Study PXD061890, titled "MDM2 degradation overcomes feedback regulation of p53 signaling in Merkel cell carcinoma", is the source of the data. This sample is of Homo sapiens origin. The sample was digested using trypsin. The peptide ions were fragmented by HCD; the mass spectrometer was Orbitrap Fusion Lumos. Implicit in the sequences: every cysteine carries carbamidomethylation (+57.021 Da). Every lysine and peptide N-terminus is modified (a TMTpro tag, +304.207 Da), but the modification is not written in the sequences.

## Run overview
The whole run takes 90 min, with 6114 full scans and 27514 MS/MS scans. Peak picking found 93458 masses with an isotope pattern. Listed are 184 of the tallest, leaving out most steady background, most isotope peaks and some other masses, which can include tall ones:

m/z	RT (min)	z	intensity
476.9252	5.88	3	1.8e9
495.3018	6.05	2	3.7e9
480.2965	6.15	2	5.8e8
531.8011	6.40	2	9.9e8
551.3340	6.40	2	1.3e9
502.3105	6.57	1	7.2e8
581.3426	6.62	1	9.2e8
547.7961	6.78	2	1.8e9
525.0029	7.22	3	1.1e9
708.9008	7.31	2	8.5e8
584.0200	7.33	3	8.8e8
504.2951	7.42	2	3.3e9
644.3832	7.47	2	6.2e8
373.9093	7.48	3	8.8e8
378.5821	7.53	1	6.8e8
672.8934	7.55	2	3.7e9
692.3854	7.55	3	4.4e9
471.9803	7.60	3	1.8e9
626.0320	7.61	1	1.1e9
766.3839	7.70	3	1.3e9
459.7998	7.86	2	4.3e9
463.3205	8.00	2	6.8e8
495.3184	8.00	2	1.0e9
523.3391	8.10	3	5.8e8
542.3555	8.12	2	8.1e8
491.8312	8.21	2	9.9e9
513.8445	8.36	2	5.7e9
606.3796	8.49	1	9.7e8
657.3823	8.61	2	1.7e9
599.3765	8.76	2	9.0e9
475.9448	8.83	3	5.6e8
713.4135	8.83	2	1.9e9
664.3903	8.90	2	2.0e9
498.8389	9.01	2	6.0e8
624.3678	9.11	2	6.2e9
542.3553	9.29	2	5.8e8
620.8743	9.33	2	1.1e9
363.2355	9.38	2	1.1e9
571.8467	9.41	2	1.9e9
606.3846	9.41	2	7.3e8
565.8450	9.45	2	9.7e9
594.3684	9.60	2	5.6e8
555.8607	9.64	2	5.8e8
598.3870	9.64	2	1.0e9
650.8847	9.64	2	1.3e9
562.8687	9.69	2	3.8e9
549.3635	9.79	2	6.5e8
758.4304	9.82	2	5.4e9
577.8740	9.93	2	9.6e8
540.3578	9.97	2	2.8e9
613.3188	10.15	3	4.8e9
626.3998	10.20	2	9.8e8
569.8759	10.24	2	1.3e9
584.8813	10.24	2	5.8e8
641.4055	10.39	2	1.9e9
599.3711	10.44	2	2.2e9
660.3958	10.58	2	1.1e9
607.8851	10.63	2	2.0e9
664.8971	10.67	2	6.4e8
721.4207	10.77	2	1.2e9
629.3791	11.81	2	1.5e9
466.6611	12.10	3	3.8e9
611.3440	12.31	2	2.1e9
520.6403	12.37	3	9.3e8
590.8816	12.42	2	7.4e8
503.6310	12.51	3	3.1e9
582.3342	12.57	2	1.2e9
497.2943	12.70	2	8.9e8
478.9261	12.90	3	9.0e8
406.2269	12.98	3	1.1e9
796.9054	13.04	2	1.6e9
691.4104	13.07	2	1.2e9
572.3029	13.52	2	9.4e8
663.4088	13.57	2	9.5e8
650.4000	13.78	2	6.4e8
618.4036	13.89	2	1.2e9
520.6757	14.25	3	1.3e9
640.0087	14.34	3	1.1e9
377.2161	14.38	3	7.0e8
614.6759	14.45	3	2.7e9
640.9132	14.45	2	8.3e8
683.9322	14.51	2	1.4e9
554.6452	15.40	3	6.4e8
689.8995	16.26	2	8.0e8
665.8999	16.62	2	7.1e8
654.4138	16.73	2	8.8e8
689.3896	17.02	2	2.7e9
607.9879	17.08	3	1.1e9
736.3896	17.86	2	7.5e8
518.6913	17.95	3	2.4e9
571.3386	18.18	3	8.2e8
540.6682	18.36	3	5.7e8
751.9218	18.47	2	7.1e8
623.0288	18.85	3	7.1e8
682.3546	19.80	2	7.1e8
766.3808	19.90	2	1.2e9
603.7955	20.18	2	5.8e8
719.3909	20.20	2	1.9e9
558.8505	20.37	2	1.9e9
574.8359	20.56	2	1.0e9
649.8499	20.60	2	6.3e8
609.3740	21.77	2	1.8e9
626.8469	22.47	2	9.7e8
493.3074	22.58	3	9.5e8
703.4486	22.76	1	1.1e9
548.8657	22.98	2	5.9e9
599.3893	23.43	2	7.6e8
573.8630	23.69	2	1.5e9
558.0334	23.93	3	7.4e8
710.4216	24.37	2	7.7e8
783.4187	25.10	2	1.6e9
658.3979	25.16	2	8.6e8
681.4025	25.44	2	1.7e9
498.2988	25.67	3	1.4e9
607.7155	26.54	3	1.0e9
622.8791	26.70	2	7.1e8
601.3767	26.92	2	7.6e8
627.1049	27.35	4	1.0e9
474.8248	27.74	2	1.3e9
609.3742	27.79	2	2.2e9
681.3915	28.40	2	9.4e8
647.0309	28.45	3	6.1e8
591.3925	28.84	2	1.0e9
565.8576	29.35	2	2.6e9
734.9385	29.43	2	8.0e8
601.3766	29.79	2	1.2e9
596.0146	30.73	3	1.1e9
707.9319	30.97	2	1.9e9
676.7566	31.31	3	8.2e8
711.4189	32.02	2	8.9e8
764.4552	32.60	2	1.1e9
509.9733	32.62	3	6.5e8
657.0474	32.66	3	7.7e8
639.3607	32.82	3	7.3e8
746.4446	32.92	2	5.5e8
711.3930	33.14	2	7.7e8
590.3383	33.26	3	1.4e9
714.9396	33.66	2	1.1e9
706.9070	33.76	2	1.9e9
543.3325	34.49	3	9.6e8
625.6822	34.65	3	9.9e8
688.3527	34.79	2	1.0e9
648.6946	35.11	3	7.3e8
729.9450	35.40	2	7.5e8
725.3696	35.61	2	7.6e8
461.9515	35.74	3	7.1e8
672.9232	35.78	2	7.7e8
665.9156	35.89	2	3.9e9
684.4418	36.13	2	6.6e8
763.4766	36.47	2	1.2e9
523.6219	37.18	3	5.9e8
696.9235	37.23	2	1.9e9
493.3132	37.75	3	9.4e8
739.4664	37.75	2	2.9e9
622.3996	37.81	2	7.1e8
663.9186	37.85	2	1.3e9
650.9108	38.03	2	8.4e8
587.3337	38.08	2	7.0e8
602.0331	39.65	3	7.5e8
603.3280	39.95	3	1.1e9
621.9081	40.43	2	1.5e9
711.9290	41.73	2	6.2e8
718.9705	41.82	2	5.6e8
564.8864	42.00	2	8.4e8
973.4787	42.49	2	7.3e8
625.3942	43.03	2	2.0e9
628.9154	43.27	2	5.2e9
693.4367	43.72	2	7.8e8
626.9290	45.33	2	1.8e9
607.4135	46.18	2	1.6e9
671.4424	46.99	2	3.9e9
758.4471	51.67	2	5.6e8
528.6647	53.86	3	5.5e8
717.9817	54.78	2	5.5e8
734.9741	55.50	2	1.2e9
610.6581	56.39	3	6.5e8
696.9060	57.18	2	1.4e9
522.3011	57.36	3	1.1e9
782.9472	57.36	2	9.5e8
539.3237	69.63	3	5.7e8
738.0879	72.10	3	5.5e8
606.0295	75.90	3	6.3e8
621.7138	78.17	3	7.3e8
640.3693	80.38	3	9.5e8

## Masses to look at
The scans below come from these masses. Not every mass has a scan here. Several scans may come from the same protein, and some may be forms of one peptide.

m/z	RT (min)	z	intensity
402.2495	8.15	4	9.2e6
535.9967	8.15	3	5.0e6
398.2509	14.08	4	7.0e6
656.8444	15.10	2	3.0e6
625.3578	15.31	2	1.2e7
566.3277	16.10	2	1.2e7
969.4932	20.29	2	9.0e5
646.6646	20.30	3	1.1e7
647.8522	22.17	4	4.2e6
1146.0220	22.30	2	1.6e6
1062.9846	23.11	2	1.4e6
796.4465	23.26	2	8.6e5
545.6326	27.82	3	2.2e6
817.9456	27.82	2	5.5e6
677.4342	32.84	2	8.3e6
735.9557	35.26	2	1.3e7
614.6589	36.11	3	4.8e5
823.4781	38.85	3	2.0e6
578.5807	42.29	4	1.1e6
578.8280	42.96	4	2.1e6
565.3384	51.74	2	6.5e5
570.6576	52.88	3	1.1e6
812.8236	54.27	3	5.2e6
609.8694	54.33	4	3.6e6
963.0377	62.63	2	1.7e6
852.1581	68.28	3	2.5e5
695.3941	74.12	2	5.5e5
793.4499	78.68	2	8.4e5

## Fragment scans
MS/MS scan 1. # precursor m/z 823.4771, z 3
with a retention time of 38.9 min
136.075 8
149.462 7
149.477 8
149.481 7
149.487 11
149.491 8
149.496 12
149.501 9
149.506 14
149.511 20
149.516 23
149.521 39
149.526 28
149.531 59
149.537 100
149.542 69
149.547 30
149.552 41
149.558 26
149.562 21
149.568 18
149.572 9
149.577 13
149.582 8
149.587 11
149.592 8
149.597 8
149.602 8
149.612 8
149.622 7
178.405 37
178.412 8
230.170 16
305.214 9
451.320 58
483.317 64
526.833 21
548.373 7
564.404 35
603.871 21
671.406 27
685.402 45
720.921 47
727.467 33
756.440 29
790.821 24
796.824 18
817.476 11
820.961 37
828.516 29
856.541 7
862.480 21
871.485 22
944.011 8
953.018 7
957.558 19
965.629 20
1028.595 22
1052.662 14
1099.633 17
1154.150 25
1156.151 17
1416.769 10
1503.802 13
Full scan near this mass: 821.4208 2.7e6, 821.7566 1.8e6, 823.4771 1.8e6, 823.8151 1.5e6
Explained peaks:
  451.320 y1 +K
  564.404 y2 +L
  727.467 y3 +Y
  828.516 y4 +T
  957.558 y5 +E
  1028.595 y6 +A
  1099.633 y7 +A
  1416.769 y10 +PGY
  1503.802 y11 +S
  965.629 b3 +KLD
  483.317 b3(2+)
  1052.662 b4 +S
  526.833 b4(2+)
  603.871 b6(2+) +PG
  685.402 b7(2+) +Y
  720.921 b8(2+) +A
  756.440 b9(2+) +A
  820.961 b10(2+) +E
  871.485 b11(2+) +T
  953.018 b12(2+) +Y
  862.480 b11-H2O(2+)
  944.011 b12-H2O(2+)
  817.476 precursor-H2O(3+)
  136.075 immonium Y
  305.214 cleaved tag
Interpretation: KLDSPGYAAETYLK
Confidence in the match: confident, 99%

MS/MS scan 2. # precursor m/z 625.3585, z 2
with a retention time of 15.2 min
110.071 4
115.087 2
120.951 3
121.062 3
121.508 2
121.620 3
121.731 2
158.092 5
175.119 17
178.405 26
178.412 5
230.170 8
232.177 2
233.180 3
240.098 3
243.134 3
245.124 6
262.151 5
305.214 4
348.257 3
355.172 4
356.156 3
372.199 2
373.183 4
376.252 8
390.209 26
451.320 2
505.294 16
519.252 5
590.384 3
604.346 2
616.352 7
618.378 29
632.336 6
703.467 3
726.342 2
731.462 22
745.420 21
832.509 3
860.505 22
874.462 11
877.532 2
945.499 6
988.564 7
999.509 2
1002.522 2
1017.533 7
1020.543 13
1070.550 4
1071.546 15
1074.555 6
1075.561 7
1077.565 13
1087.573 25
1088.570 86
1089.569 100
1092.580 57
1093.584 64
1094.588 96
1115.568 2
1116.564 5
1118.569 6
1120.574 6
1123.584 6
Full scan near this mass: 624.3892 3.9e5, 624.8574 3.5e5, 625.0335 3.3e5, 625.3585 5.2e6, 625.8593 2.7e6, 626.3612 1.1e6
Explained peaks:
  175.119 y1 +R
  262.151 y2 +S
  390.209 y3 +Q
  519.252 y4 +E
  632.336 y5 +L
  745.420 y6 +L
  874.462 y7 +E
  376.252 b1 +A
  505.294 b2 +E
  618.378 b3 +L
  731.462 b4 +L
  860.505 b5 +E
  988.564 b6 +Q
  158.092 y1-NH3
  245.124 y2-NH3
  372.199 y3-H2O
  373.183 y3-NH3
  348.257 a1
  590.384 a3
  703.467 a4
  832.509 a5
  616.352 precursor-H2O(2+)
  305.214 cleaved tag
Interpretation: AELLEQSR
Confidence in the match: confident, 99%

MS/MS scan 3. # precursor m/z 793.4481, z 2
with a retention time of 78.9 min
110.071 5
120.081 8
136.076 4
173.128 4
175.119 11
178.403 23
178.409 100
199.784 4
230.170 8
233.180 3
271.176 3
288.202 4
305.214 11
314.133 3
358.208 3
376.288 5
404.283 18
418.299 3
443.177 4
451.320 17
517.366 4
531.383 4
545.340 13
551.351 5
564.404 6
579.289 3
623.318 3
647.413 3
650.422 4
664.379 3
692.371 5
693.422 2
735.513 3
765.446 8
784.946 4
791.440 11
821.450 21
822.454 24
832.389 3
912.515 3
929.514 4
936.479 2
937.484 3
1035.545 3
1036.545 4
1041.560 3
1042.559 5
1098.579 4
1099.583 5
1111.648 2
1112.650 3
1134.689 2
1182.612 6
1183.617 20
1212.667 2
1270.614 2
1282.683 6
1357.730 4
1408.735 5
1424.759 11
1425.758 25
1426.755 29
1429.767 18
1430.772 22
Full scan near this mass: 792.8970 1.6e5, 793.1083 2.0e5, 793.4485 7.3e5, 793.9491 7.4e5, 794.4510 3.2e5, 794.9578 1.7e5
Explained peaks:
  175.119 y1 +R
  288.202 y2 +L
  545.340 y5 +GIS
  821.450 y7 +FE
  936.479 y8 +D
  1035.545 y9 +V
  1182.612 y10 +F
  404.283 b1 +V
  551.351 b2 +F
  650.422 b3 +V
  765.446 b4 +D
  912.515 b5 +F
  1041.560 b6 +E
  1098.579 b7 +G
  271.176 y2-NH3
  358.208 y3-NH3
  376.288 a1
  120.081 immonium F
  305.214 cleaved tag
  1099.583 b7 iso1
Interpretation: VFVDFEGISLR
Confidence in the match: confident, 99%

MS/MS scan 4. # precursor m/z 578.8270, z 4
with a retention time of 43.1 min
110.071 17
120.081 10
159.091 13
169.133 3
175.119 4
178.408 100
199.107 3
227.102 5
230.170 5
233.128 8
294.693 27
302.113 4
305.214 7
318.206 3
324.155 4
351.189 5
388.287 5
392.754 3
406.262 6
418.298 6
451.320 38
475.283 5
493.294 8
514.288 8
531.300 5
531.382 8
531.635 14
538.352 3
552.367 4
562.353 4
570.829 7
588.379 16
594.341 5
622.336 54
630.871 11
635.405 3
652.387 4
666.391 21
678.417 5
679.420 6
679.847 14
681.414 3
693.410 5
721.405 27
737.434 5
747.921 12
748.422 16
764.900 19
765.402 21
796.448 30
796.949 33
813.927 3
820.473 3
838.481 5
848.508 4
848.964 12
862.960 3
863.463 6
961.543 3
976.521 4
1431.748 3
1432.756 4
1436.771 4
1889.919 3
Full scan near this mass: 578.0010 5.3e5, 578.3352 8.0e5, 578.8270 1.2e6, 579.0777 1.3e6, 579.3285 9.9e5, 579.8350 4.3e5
Explained peaks:
  451.320 y1 +K
  588.379 y2 +H
  294.693 y2(2+)
  406.262 b1 +T
  110.071 immonium H
  305.214 cleaved tag
Interpretation: TALHRHQTGRTCHK selected as M+1
Confidence in the match: possible, 40%
Alternative assignments: MQHVVQLPPEPVQVLHR selected as M+1, unlikely, 5%; other, possible, 55%

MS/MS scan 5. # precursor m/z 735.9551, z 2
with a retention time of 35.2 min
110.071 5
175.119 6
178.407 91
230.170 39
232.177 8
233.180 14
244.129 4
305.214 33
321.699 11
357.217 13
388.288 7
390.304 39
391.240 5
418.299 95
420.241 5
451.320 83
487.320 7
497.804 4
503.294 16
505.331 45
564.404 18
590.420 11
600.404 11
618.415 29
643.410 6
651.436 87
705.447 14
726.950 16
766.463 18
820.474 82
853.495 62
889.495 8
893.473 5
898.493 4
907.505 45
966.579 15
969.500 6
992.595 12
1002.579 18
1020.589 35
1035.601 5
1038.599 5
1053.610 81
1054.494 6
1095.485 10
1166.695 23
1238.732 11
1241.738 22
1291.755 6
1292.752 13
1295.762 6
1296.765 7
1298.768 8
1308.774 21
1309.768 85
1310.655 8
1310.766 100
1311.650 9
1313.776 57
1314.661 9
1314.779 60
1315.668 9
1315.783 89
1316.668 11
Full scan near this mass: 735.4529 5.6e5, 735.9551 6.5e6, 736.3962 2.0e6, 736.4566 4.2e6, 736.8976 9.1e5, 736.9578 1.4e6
Explained peaks:
  451.320 y1 +K
  564.404 y2 +I
  651.436 y3 +S
  766.463 y4 +D
  853.495 y5 +S
  966.579 y6 +I
  1053.610 y7 +S
  418.299 b1 +I
  505.331 b2 +S
  618.415 b3 +I
  705.447 b4 +S
  820.474 b5 +D
  907.505 b6 +S
  1020.589 b7 +I
  1035.601 y7-H2O
  487.320 b2-H2O
  600.404 b3-H2O
  889.495 b6-H2O
  1002.579 b7-H2O
  390.304 a1
  590.420 a3
  992.595 a7
  726.950 precursor-H2O(2+)
  305.214 cleaved tag
Interpretation: ISISDSIK
Confidence in the match: confident, 99%

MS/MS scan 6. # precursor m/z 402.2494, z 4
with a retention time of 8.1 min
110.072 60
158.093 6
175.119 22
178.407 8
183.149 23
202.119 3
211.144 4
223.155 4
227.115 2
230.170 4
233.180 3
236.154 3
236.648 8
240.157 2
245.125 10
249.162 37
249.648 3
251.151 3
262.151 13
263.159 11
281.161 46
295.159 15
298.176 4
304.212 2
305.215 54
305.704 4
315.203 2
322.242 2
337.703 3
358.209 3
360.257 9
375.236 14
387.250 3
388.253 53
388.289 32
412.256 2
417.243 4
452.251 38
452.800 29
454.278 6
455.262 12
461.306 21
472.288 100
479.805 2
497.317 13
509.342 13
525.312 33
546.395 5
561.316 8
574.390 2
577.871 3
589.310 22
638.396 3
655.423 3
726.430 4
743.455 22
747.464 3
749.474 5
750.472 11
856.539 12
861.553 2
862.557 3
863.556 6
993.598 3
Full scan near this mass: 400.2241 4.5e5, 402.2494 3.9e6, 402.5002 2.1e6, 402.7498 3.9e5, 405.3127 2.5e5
Explained peaks:
  175.119 y1 +R
  262.151 y2 +S
  375.236 y3 +I
  472.288 y4 +P
  236.648 y4(2+)
  452.800 y5(2+) +K
  509.342 y6(2+) +L
  577.871 y7(2+) +H
  452.251 b1 +M(ox)
  589.310 b2 +H
  295.159 b2(2+)
  158.093 y1-NH3
  245.125 y2-NH3
  358.209 y3-NH3
  454.278 y4-H2O
  455.262 y4-NH3
  525.312 b2-CH4SO
  638.396 b3-CH4SO
  561.316 a2
  183.149 PI-CO internal
  211.144 PI internal
  223.155 HL-CO internal
  251.151 HL internal
  298.176 PIS internal
  546.395 LK internal
  110.072 immonium H
  305.215 cleaved tag
Interpretation: M(ox)HLKPISR
Confidence in the match: confident, 99%

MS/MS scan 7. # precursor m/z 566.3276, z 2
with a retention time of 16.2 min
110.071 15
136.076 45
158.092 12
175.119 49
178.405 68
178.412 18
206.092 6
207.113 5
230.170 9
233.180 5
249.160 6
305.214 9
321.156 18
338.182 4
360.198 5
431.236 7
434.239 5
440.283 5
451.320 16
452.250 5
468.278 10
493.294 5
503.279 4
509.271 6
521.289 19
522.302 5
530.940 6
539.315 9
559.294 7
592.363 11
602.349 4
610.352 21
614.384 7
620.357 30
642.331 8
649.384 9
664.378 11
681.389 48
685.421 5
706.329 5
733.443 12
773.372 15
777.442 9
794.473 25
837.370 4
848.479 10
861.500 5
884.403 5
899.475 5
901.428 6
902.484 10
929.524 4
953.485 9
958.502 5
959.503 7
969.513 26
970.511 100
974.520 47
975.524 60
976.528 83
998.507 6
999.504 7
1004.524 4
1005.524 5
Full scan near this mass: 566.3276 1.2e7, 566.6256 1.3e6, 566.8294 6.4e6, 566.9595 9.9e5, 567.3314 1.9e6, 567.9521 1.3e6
Explained peaks:
  175.119 y1 +R
  338.182 y2 +Y
  522.302 y4 +AL
  664.378 y6 +AA
  468.278 b1 +Y
  539.315 b2 +A
  610.352 b3 +A
  681.389 b4 +A
  794.473 b5 +L
  158.092 y1-NH3
  321.156 y2-NH3
  434.239 y3-NH3
  440.283 a1
  136.076 immonium Y
  305.214 cleaved tag
Interpretation: YAAALYR
Confidence in the match: confident, 99%

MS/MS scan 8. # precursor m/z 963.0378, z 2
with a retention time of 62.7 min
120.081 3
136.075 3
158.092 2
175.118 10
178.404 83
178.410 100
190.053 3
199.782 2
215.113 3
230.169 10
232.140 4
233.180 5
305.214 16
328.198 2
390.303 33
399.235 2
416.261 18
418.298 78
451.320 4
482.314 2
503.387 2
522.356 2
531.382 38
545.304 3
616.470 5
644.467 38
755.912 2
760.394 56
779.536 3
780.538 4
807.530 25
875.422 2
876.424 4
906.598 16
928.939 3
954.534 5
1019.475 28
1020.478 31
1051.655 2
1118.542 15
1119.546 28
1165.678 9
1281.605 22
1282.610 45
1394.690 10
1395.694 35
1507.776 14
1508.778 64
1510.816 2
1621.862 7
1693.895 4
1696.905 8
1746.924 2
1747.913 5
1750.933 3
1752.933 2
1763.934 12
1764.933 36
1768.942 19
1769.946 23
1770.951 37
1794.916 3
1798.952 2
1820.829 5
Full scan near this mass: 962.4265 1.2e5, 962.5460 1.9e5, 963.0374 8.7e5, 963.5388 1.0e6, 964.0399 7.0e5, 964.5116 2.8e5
Explained peaks:
  175.118 y1 +R
  232.140 y2 +G
  416.261 y4 +AL
  545.304 y5 +E
  760.394 y7 +SQ
  875.422 y8 +D
  1019.475 y10 +GS
  1118.542 y11 +V
  1281.605 y12 +Y
  1394.690 y13 +L
  1507.776 y14 +L
  418.298 b1 +I
  531.382 b2 +L
  644.467 b3 +L
  807.530 b4 +Y
  906.598 b5 +V
  1165.678 b8 +GSD
  158.092 y1-NH3
  215.113 y2-NH3
  328.198 y3-NH3
  399.235 y4-NH3
  390.303 a1
  503.387 a2
  616.470 a3
  779.536 a4
  136.075 immonium Y
  305.214 cleaved tag
  1020.478 y10 iso1
Interpretation: ILLYVGSDSQEALGR
Confidence in the match: confident, 99%

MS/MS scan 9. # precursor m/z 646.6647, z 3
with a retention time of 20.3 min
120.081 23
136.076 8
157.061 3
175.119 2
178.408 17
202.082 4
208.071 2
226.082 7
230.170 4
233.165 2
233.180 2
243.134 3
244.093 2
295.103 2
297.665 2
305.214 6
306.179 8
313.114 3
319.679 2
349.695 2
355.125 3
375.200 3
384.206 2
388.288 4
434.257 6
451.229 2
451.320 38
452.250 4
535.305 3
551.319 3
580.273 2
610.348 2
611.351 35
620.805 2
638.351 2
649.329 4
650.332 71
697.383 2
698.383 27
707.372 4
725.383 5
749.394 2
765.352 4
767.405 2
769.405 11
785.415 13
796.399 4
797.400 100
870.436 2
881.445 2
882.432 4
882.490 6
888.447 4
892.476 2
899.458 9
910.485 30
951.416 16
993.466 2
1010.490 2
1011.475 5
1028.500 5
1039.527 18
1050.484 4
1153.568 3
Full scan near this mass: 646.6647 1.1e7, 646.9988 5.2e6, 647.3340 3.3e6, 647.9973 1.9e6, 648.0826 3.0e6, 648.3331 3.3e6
Explained peaks:
  451.320 y1 +K
  611.351 y2 +C
  306.179 y2(2+)
  698.383 y3 +S
  349.695 y3(2+)
  785.415 y4 +S
  899.458 y5 +N
  1028.500 y6 +E
  434.257 b1 +E
  535.305 b2 +T
  650.332 b3 +D
  797.400 b4 +F
  910.485 b5 +I
  1039.527 b6 +E
  1153.568 b7 +N
  297.665 y2-NH3(2+)
  767.405 y4-H2O
  384.206 y4-H2O(2+)
  881.445 y5-H2O
  882.432 y5-NH3
  1010.490 y6-H2O
  1011.475 y6-NH3
  892.476 b5-H2O
  769.405 a4
  882.490 a5
  202.082 NS internal
  226.082 EN-H2O internal
  243.134 IE internal
  244.093 EN internal
  120.081 immonium F
  305.214 cleaved tag
Interpretation: ETDFIENSSCK
Confidence in the match: confident, 99%

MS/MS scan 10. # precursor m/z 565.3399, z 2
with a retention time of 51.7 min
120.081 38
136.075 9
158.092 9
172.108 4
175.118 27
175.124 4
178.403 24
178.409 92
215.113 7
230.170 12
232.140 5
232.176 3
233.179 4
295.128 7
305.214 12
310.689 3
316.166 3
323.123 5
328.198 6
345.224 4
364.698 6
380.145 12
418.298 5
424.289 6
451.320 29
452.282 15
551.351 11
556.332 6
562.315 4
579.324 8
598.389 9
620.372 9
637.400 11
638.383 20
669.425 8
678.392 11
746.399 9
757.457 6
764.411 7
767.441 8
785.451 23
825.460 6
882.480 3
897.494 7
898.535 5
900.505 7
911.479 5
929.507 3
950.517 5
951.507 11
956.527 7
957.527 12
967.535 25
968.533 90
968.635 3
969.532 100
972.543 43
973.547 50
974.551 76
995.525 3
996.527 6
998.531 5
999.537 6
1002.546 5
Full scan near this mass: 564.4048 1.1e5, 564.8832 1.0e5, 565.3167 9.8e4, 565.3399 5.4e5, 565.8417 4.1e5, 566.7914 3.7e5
Explained peaks:
  175.118 y1 +R
  232.140 y2 +G
  345.224 y3 +L
  579.324 y5 +SF
  678.392 y6 +V
  452.282 b1 +F
  551.351 b2 +V
  638.383 b3 +S
  785.451 b4 +F
  898.535 b5 +L
  158.092 y1-NH3
  215.113 y2-NH3
  328.198 y3-NH3
  620.372 b3-H2O
  767.441 b4-H2O
  424.289 a1
  757.457 a4
  556.332 precursor-H2O(2+)
  120.081 immonium F
  305.214 cleaved tag
Interpretation: FVSFLGR
Confidence in the match: confident, 99%

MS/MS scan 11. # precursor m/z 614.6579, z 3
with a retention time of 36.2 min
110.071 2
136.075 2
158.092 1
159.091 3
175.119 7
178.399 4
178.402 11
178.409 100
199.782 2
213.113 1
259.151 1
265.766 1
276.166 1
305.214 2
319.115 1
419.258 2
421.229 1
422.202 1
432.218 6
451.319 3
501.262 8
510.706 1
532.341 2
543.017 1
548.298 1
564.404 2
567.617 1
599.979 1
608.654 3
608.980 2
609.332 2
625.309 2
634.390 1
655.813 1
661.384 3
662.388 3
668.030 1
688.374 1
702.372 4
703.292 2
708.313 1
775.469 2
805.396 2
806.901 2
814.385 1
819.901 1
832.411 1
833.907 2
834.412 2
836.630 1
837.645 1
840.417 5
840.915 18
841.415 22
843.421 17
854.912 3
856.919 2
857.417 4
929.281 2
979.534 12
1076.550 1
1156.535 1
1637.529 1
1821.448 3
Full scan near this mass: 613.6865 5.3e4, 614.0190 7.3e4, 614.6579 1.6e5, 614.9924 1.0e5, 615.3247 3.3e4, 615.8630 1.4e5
Explained peaks:
  175.119 y1 +R
  276.166 y2 +T
  625.309 y4 +WY
  979.534 y8
  655.813 y11(2+) +HGD(na)
  419.258 b1 +N
  532.341 b2 +L
  432.218 b5(2+) +HGD(na)
  609.332 b9(2+)
  702.372 b10(2+) +W
  158.092 y1-NH3
  422.202 y3-NH3
  1156.535 y10-NH3
  608.654 precursor-H2O(3+)
  608.980 precursor-NH3(3+)
  110.071 immonium H
  136.075 immonium Y
  159.091 immonium W
  305.214 cleaved tag
Interpretation: NLHGDGIALWYTR plus a sodium ion in place of a proton (+21.982 Da), site not determined
Confidence in the match: probable, 90%

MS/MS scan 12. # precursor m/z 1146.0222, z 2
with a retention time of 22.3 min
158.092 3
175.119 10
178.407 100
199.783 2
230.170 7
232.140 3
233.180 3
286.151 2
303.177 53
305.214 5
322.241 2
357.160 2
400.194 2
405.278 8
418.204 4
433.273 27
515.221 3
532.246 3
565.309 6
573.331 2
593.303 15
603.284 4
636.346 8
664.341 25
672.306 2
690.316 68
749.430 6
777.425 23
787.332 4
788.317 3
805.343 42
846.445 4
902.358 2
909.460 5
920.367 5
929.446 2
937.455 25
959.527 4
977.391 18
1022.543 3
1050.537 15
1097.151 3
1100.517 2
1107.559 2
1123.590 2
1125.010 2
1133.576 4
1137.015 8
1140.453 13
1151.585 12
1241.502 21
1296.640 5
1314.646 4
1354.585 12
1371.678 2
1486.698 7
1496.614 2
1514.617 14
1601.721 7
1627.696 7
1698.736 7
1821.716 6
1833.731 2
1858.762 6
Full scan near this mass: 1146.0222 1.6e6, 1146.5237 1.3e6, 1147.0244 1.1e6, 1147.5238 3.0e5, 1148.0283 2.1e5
Explained peaks:
  175.119 y1 +R
  232.140 y2 +G
  303.177 y3 +A
  418.204 y4 +D
  532.246 y5 +N
  603.284 y6 +A
  690.316 y7 +S
  805.343 y8 +D
  920.367 y9 +D
  977.391 y10 +G
  1140.453 y11 +Y
  1241.502 y12 +T
  1354.585 y13 +L
  1514.617 y14 +C
  1627.696 y15 +L
  1698.736 y16 +A
  1858.762 y17 +C
  433.273 b1 +Q
  593.303 b2 +C
  664.341 b3 +A
  777.425 b4 +L
  937.455 b5 +C
  1050.537 b6 +L
  1151.585 b7 +T
  1314.646 b8 +Y
  1371.678 b9 +G
  1486.698 b10 +D
  1601.721 b11 +D
  158.092 y1-NH3
  286.151 y3-NH3
  400.194 y4-H2O
  515.221 y5-NH3
  672.306 y7-H2O
  787.332 y8-H2O
  788.317 y8-NH3
  902.358 y9-H2O
  1496.614 y14-H2O
  1133.576 b7-H2O
  1296.640 b8-H2O
  405.278 a1
  565.309 a2
  636.346 a3
  749.430 a4
  909.460 a5
  1022.543 a6
  1123.590 a7
  1137.015 precursor-H2O(2+)
  305.214 cleaved tag
Interpretation: QCALCLTYGDDSANDAGR
Confidence in the match: confident, 99%

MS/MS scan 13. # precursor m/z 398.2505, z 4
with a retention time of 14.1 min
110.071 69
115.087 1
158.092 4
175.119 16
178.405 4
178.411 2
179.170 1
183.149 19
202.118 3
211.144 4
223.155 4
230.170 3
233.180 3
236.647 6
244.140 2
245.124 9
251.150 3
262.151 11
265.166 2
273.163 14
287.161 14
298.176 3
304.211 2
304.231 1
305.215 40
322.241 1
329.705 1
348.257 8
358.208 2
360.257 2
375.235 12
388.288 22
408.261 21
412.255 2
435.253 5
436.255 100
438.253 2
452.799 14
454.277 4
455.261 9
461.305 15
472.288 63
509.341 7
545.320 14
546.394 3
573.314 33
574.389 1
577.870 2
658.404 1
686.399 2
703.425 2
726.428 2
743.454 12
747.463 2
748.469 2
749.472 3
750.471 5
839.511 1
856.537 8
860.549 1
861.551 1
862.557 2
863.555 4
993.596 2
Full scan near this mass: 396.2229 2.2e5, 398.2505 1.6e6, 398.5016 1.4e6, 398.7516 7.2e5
Relative to scan 6, this peptide measures about 16.00 Da lighter. Recurring here: scan 6's y1, y2, y3, y4, y4(2+), y5(2+), y6(2+) and y7(2+). Shifted by that mass, divided by the ion's charge: that scan's b1 to 436.255, b2 to 573.314, b2(2+) to 287.161.
Explained peaks:
  175.119 y1 +R
  262.151 y2 +S
  375.235 y3 +I
  472.288 y4 +P
  236.647 y4(2+)
  452.799 y5(2+) +K
  509.341 y6(2+) +L
  577.870 y7(2+) +H
  436.255 b1 +M
  573.314 b2 +H
  287.161 b2(2+)
  686.399 b3 +L
  158.092 y1-NH3
  244.140 y2-H2O
  245.124 y2-NH3
  358.208 y3-NH3
  454.277 y4-H2O
  455.261 y4-NH3
  408.261 a1
  545.320 a2
  658.404 a3
  183.149 PI-CO internal
  211.144 PI internal
  223.155 HL-CO internal
  251.150 HL internal
  298.176 PIS internal
  546.394 LK internal
  110.071 immonium H
  305.215 cleaved tag
Interpretation: MHLKPISR
Confidence in the match: confident, 99%

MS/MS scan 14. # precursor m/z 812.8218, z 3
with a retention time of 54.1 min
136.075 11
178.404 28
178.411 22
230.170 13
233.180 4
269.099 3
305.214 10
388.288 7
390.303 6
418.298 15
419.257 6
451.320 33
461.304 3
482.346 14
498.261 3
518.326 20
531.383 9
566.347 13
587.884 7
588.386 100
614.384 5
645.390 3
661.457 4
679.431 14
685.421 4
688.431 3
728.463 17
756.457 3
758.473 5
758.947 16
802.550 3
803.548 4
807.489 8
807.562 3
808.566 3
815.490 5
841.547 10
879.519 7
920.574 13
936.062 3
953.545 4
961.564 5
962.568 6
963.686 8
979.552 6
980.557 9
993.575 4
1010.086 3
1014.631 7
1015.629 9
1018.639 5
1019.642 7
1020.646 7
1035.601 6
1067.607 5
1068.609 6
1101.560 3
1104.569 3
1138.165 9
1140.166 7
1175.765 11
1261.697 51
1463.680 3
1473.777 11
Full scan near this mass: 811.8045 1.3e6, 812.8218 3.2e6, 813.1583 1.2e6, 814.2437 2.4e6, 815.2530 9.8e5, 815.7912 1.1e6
Explained peaks:
  451.320 y1 +K
  566.347 y2 +D
  679.431 y3 +L
  807.489 y4 +Q
  920.574 y5 +L
  1035.601 y6 +D
  1261.697 y8 +PE
  1473.777 y10 +PD
  953.545 y11(2+) +K
  1010.086 y12(2+) +I
  418.298 b1 +I
  531.383 b2 +I
  963.686 b3 +K
  482.346 b3(2+)
  1175.765 b5 +PD
  588.386 b5(2+)
  758.947 b8(2+) +PED
  815.490 b9(2+) +L
  879.519 b10(2+) +Q
  936.062 b11(2+) +L
  993.575 b12(2+) +D
  390.303 a1
  645.390 KPD internal
  758.473 IKPD internal
  305.214 cleaved tag
Interpretation: IIKPDPEDLQLDK
Confidence in the match: confident, 99%

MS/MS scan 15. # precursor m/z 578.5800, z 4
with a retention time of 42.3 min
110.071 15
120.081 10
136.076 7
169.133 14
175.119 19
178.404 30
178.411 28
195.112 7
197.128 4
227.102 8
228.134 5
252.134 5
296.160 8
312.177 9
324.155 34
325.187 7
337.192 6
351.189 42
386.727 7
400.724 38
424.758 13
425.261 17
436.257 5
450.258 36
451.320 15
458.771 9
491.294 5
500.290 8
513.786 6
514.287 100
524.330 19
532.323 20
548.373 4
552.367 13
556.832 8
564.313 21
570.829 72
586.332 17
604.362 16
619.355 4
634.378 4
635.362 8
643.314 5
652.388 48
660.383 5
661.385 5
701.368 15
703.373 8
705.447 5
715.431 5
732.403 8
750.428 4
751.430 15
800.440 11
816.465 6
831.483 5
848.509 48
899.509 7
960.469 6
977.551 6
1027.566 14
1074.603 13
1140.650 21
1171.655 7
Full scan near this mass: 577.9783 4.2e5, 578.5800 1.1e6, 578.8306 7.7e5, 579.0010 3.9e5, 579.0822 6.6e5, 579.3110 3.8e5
Explained peaks:
  175.119 y1 +R
  312.177 y2 +H
  425.261 y3 +L
  524.330 y4 +V
  652.388 y5 +Q
  848.509 y7 +PV
  424.758 y7(2+)
  977.551 y8 +E
  1074.603 y9 +P
  1171.655 y10 +P
  586.332 y10(2+)
  436.257 b1 +M
  564.313 b2 +Q
  701.368 b3 +H
  351.189 b3(2+)
  800.440 b4 +V
  400.724 b4(2+)
  899.509 b5 +V
  450.258 b5(2+)
  1027.566 b6 +Q
  514.287 b6(2+)
  1140.650 b7 +L
  570.829 b7(2+)
  619.355 b8(2+) +P
  732.403 b10(2+) +PE
  635.362 y5-NH3
  831.483 y7-NH3
  169.133 PV-CO internal
  195.112 PP internal
  197.128 PV internal
  227.102 PE internal
  228.134 VQ internal
  324.155 PPE internal
  325.187 PVQ internal
  110.071 immonium H
Interpretation: MQHVVQLPPEPVQVLHR
Confidence in the match: confident, 99%

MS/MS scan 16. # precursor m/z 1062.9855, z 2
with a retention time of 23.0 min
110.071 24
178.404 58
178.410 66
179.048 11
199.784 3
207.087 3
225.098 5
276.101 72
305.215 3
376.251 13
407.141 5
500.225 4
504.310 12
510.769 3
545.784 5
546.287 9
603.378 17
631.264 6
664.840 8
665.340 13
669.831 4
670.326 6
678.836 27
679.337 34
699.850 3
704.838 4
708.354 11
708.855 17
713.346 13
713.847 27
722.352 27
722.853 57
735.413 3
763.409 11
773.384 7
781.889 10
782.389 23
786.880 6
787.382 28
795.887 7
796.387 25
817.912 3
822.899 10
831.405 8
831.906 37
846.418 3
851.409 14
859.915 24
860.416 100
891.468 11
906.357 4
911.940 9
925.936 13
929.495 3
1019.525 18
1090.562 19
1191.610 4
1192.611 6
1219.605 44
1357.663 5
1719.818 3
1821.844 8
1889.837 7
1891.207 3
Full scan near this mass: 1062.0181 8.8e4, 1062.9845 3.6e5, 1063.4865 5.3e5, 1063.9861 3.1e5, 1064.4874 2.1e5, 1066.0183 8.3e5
Explained peaks: no assignments
Interpretation: none found

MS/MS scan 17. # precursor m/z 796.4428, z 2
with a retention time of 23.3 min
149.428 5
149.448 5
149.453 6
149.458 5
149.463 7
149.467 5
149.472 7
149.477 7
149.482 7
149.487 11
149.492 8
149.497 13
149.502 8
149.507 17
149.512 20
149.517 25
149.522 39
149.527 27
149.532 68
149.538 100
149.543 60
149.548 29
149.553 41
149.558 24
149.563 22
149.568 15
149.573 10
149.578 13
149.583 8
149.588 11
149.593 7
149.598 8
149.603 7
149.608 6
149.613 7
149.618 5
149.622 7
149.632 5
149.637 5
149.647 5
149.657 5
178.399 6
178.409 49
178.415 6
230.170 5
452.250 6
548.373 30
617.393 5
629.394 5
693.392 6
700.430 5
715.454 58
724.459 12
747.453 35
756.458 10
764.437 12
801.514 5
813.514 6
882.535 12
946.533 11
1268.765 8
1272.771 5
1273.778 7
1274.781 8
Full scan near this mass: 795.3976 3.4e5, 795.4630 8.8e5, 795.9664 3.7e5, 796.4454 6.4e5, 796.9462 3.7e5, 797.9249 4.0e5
Explained peaks: no assignments
Interpretation: no confident match

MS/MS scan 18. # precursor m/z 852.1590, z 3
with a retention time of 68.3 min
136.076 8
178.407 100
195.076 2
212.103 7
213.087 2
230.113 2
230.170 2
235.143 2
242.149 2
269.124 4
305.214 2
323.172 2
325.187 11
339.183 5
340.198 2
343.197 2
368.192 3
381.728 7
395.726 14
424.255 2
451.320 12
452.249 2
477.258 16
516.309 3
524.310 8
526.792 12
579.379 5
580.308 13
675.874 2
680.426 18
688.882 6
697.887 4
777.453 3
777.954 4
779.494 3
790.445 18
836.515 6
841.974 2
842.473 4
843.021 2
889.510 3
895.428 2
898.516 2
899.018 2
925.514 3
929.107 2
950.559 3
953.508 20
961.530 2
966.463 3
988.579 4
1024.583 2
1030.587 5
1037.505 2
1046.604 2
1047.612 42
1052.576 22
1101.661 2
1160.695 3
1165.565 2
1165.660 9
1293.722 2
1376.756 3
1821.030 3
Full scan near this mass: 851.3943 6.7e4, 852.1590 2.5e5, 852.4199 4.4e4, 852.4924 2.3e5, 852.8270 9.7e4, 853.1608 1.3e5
Explained peaks:
  451.320 y1 +K
  579.379 y2 +Q
  680.426 y3 +T
  779.494 y4 +V
  836.515 y5 +G
  950.559 y6 +N
  1047.612 y7 +P
  524.310 y7(2+)
  1160.695 y8 +L
  452.249 b1 +M(ox)
  580.308 b2 +Q
  790.445 b4 +PL
  953.508 b5 +Y
  1052.576 b6 +V
  1165.660 b7 +L
  1293.722 b8 +Q
  1030.587 y7-NH3
  516.309 b2-CH4SO
  889.510 b5-CH4SO
  988.579 b6-CH4SO
  1101.661 b7-CH4SO
  1376.756 b9-H2O
  424.255 a1
  925.514 a5
  1024.583 a6
  212.103 PN internal
  230.113 QT internal
  242.149 LQ internal
  269.124 PNG internal
  325.187 LPN internal
  343.197 LQT internal
  368.192 PNGV internal
  136.076 immonium Y
  305.214 cleaved tag
Interpretation: M(ox)QPLYVLQTLPNGVTQK
Confidence in the match: confident, 99%

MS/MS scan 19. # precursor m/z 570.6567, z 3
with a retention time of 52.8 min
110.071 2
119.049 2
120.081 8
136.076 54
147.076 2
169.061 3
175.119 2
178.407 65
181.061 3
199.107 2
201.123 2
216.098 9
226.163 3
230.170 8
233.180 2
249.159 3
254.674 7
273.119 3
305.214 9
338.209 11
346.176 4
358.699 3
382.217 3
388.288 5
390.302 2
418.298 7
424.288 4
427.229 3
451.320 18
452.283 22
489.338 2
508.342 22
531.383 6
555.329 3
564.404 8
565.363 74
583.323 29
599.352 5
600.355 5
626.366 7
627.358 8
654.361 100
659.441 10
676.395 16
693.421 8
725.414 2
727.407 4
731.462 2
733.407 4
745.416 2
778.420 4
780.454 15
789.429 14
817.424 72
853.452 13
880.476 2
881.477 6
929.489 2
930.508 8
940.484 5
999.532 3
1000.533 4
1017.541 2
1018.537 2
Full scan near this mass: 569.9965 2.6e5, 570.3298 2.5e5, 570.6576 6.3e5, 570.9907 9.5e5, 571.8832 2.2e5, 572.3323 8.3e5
Explained peaks:
  451.320 y1 +K
  226.163 y1(2+)
  508.342 y2 +G
  254.674 y2(2+)
  565.363 y3 +G
  693.421 y4 +Q
  780.454 y5 +S
  452.283 b1 +F
  583.323 b2 +M
  654.361 b3 +A
  817.424 b4 +Y
  930.508 b5 +L
  1017.541 b6 +S
  676.395 y4-NH3
  382.217 y5-NH3(2+)
  999.532 b6-H2O
  424.288 a1
  555.329 a2
  626.366 a3
  789.429 a4
  201.123 LS internal
  216.098 SQ internal
  273.119 SQG internal
  120.081 immonium F
  136.076 immonium Y
  305.214 cleaved tag
  1000.533 b6-H2O iso1
  1018.537 b6 iso1
Interpretation: FMAYLSQGGK
Confidence in the match: confident, 99%

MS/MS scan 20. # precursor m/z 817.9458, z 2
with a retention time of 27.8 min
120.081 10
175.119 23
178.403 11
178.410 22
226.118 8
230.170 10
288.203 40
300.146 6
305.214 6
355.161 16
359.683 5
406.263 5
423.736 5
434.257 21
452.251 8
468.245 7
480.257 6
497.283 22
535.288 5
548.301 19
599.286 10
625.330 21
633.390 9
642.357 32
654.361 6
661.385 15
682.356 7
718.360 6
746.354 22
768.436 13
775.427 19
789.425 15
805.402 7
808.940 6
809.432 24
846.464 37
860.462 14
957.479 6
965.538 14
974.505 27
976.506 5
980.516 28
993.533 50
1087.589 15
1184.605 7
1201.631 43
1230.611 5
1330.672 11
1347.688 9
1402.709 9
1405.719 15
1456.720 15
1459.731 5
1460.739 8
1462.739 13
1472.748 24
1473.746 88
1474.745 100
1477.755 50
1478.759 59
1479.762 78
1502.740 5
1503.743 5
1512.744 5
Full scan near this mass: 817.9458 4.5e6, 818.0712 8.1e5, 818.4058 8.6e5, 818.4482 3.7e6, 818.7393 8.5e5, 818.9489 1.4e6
Explained peaks:
  175.119 y1 +R
  288.203 y2 +I
  642.357 y5 +PQE
  789.425 y6 +F
  860.462 y7 +A
  974.505 y8 +N
  1087.589 y9 +I
  1201.631 y10 +N
  434.257 b1 +E
  548.301 b2 +N
  661.385 b3 +I
  775.427 b4 +N
  846.464 b5 +A
  993.533 b6 +F
  1347.688 b9 +PQE
  625.330 y5-NH3
  957.479 y8-NH3
  535.288 y9-H2O(2+)
  1184.605 y10-NH3
  976.506 b6-NH3
  406.263 a1
  633.390 a3
  965.538 a6
  808.940 precursor-H2O(2+)
  809.432 precursor-NH3(2+)
  226.118 PQ internal
  355.161 PQE internal
  468.245 PQEI internal
  120.081 immonium F
  305.214 cleaved tag
Interpretation: ENINAFPQEIR
Confidence in the match: confident, 99%
Looks chimeric with: M(ox)M(ox)FPPPGQSYPDSALPPQR (3+), giving y4 497.283, b2 599.286, b3 746.354, y7 768.436, y9 980.516, y11 1230.611, y14 1512.744

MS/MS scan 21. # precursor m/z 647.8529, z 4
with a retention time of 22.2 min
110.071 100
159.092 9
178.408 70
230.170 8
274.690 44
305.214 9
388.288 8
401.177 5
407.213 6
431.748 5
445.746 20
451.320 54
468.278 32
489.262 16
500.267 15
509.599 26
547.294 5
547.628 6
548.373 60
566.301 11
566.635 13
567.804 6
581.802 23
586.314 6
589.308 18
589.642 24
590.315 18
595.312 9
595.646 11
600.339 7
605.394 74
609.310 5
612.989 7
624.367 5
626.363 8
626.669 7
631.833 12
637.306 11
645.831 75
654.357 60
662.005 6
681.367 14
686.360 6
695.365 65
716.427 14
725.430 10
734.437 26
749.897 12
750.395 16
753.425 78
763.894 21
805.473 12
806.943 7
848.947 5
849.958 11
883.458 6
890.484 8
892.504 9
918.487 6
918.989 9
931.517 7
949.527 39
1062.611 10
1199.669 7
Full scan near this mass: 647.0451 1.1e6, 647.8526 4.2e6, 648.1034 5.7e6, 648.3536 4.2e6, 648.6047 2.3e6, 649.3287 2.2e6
Explained peaks:
  451.320 y1 +K
  548.373 y2 +P
  274.690 y2(2+)
  605.394 y3 +G
  734.437 y4 +E
  805.473 y5 +A
  892.504 y6 +S
  949.527 y7 +G
  1062.611 y8 +L
  1199.669 y9 +H
  600.339 y9(2+)
  849.958 y14(2+)
  918.487 y15(2+) +H
  468.278 b1 +Y
  654.357 b2 +W
  753.425 b3 +V
  890.484 b4 +H
  445.746 b4(2+)
  489.262 b5(2+) +S
  581.802 b7(2+) +GQ
  645.831 b8(2+) +Q
  695.365 b9(2+) +V
  763.894 b10(2+) +H
  509.599 b10(3+)
  547.294 b11(3+) +L
  848.947 b12(2+) +G
  566.301 b12(3+)
  595.312 b13(3+) +S
  662.005 b15(3+) +AE
  716.427 y4-H2O
  931.517 y7-H2O
  686.360 b9-H2O(2+)
  883.458 b13-H2O(2+)
  626.363 a2
  725.430 a3
  401.177 SGQQ internal
  110.071 immonium H
  159.092 immonium W
  305.214 cleaved tag
  547.628 b11(3+) iso1
  566.635 b12(3+) iso1
  595.646 b13(3+) iso1
  918.989 y15(2+) iso1
Interpretation: YWVHSGQQVHLGSAEGPK
Confidence in the match: confident, 99%

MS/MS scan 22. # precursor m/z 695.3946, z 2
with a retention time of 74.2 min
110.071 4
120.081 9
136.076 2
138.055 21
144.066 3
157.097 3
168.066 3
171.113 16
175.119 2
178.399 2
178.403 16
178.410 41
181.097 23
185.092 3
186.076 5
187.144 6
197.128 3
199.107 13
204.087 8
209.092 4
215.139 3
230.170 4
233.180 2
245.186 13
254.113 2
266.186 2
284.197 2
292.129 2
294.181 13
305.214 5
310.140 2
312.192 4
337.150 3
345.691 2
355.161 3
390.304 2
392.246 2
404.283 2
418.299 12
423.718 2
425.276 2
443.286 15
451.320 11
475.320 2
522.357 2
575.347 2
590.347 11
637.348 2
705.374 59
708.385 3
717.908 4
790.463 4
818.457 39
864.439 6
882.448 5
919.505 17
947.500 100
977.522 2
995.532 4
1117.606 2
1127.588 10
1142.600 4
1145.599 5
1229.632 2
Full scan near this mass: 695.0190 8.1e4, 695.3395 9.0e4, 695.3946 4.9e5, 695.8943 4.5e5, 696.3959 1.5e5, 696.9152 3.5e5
Explained peaks:
  245.186 y2 +LL
  443.286 y4 +PT
  418.299 b1 +L
  475.320 b2 +G
  590.347 b3 +D
  705.374 b4 +D
  818.457 b5 +L
  947.500 b6 +E
  1145.599 b8 +PT
  425.276 y4-H2O
  1127.588 b8-H2O
  390.304 a1
  790.463 a5
  919.505 a6
  1117.606 a8
  171.113 PT-CO internal
  181.097 PT-H2O internal
  187.144 TL-CO internal
  197.128 TL-H2O internal
  199.107 PT internal
  215.139 TL internal
  294.181 PTL-H2O internal
  312.192 PTL internal
  305.214 cleaved tag
Interpretation: LGDDLEPTLL
Confidence in the match: confident, 99%

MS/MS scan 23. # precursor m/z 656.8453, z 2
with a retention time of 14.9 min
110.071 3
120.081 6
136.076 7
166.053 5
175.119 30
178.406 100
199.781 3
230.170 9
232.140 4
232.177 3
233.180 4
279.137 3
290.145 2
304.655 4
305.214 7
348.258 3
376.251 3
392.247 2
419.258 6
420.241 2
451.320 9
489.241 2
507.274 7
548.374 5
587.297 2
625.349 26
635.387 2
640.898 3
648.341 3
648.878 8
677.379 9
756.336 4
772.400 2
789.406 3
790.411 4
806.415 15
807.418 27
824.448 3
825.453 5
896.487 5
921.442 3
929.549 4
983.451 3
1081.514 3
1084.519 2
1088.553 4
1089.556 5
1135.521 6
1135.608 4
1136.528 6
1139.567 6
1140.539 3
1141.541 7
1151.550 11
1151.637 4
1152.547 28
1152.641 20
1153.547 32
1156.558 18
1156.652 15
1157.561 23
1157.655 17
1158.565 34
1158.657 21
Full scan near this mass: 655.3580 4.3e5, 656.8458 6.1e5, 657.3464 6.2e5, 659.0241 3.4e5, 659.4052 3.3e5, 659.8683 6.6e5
Explained peaks:
  175.119 y1 +R
  290.145 y2 +D
  489.241 y4 +AQ
  806.415 y7 +GLF
  921.442 y8 +D
  392.247 b1 +S
  507.274 b2 +D
  677.379 b4 +GL
  824.448 b5 +F
  120.081 immonium F
  305.214 cleaved tag
Interpretation: SDGLFAQDR
Confidence in the match: probable, 90%

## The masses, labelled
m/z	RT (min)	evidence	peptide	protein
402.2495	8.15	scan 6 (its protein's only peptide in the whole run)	M(ox)HLKPISR	U2AF1 (rests on one peptide)
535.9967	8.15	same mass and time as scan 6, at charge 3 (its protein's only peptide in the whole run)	M(ox)HLKPISR	U2AF1 (rests on one peptide)
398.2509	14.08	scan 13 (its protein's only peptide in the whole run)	MHLKPISR	U2AF1 (rests on one peptide)
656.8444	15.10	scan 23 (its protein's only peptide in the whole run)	SDGLFAQDR	ARNT (rests on one peptide)
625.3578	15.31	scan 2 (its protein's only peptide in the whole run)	AELLEQSR	N4BP1 (rests on one peptide)
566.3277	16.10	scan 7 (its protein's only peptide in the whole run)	YAAALYR	POLR3E (rests on one peptide)
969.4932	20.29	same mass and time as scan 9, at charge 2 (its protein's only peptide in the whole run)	ETDFIENSSCK	GGNBP2 (rests on one peptide)
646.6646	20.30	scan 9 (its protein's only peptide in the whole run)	ETDFIENSSCK	GGNBP2 (rests on one peptide)
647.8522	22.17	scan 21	YWVHSGQQVHLGSAEGPK	HLCS
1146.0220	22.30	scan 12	QCALCLTYGDDSANDAGR	KMT2A
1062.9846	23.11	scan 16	not assigned	-
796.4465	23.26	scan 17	not assigned	-
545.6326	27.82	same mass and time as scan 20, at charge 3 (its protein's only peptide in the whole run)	ENINAFPQEIR	CDPF1 (rests on one peptide)
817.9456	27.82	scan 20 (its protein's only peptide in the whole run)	ENINAFPQEIR	CDPF1 (rests on one peptide)
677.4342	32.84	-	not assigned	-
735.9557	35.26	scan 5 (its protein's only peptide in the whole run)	ISISDSIK	N4BP2 (rests on one peptide)
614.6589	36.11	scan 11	NLHGDGIALWYTR and a sodium ion in place of a proton (+21.982 Da), position not fixed by the fragments	LMAN2
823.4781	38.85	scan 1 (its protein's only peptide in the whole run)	KLDSPGYAAETYLK	IFT122 (rests on one peptide)
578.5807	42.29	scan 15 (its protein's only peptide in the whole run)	MQHVVQLPPEPVQVLHR	SATB2 (rests on one peptide)
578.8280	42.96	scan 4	TALHRHQTGRTCHK selected as M+1 (only a guess)	-
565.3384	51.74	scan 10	FVSFLGR	KPNA2
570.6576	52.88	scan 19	FMAYLSQGGK	HLCS
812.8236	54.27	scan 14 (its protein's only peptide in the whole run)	IIKPDPEDLQLDK	DDX59 (rests on one peptide)
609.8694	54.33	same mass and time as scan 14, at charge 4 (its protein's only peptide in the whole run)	IIKPDPEDLQLDK	DDX59 (rests on one peptide)
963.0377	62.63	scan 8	ILLYVGSDSQEALGR	HLCS
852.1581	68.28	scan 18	M(ox)QPLYVLQTLPNGVTQK	KMT2A
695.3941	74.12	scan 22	LGDDLEPTLL	CAND2
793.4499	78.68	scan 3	VFVDFEGISLR	KMT2A

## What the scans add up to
- Scans 3, 12 and 18: 3 peptides of Histone-lysine N-methyltransferase 2A (KMT2A, Q03164). These scans cover residues 1872-1889, 1997-2007 and 3085-3101 of its 3969 residues.
- Scans 8, 19 and 21: 3 peptides of Biotin--protein ligase (HLCS, P50747). These scans cover residues 164-178, 233-242 and 666-683 of its 726 residues.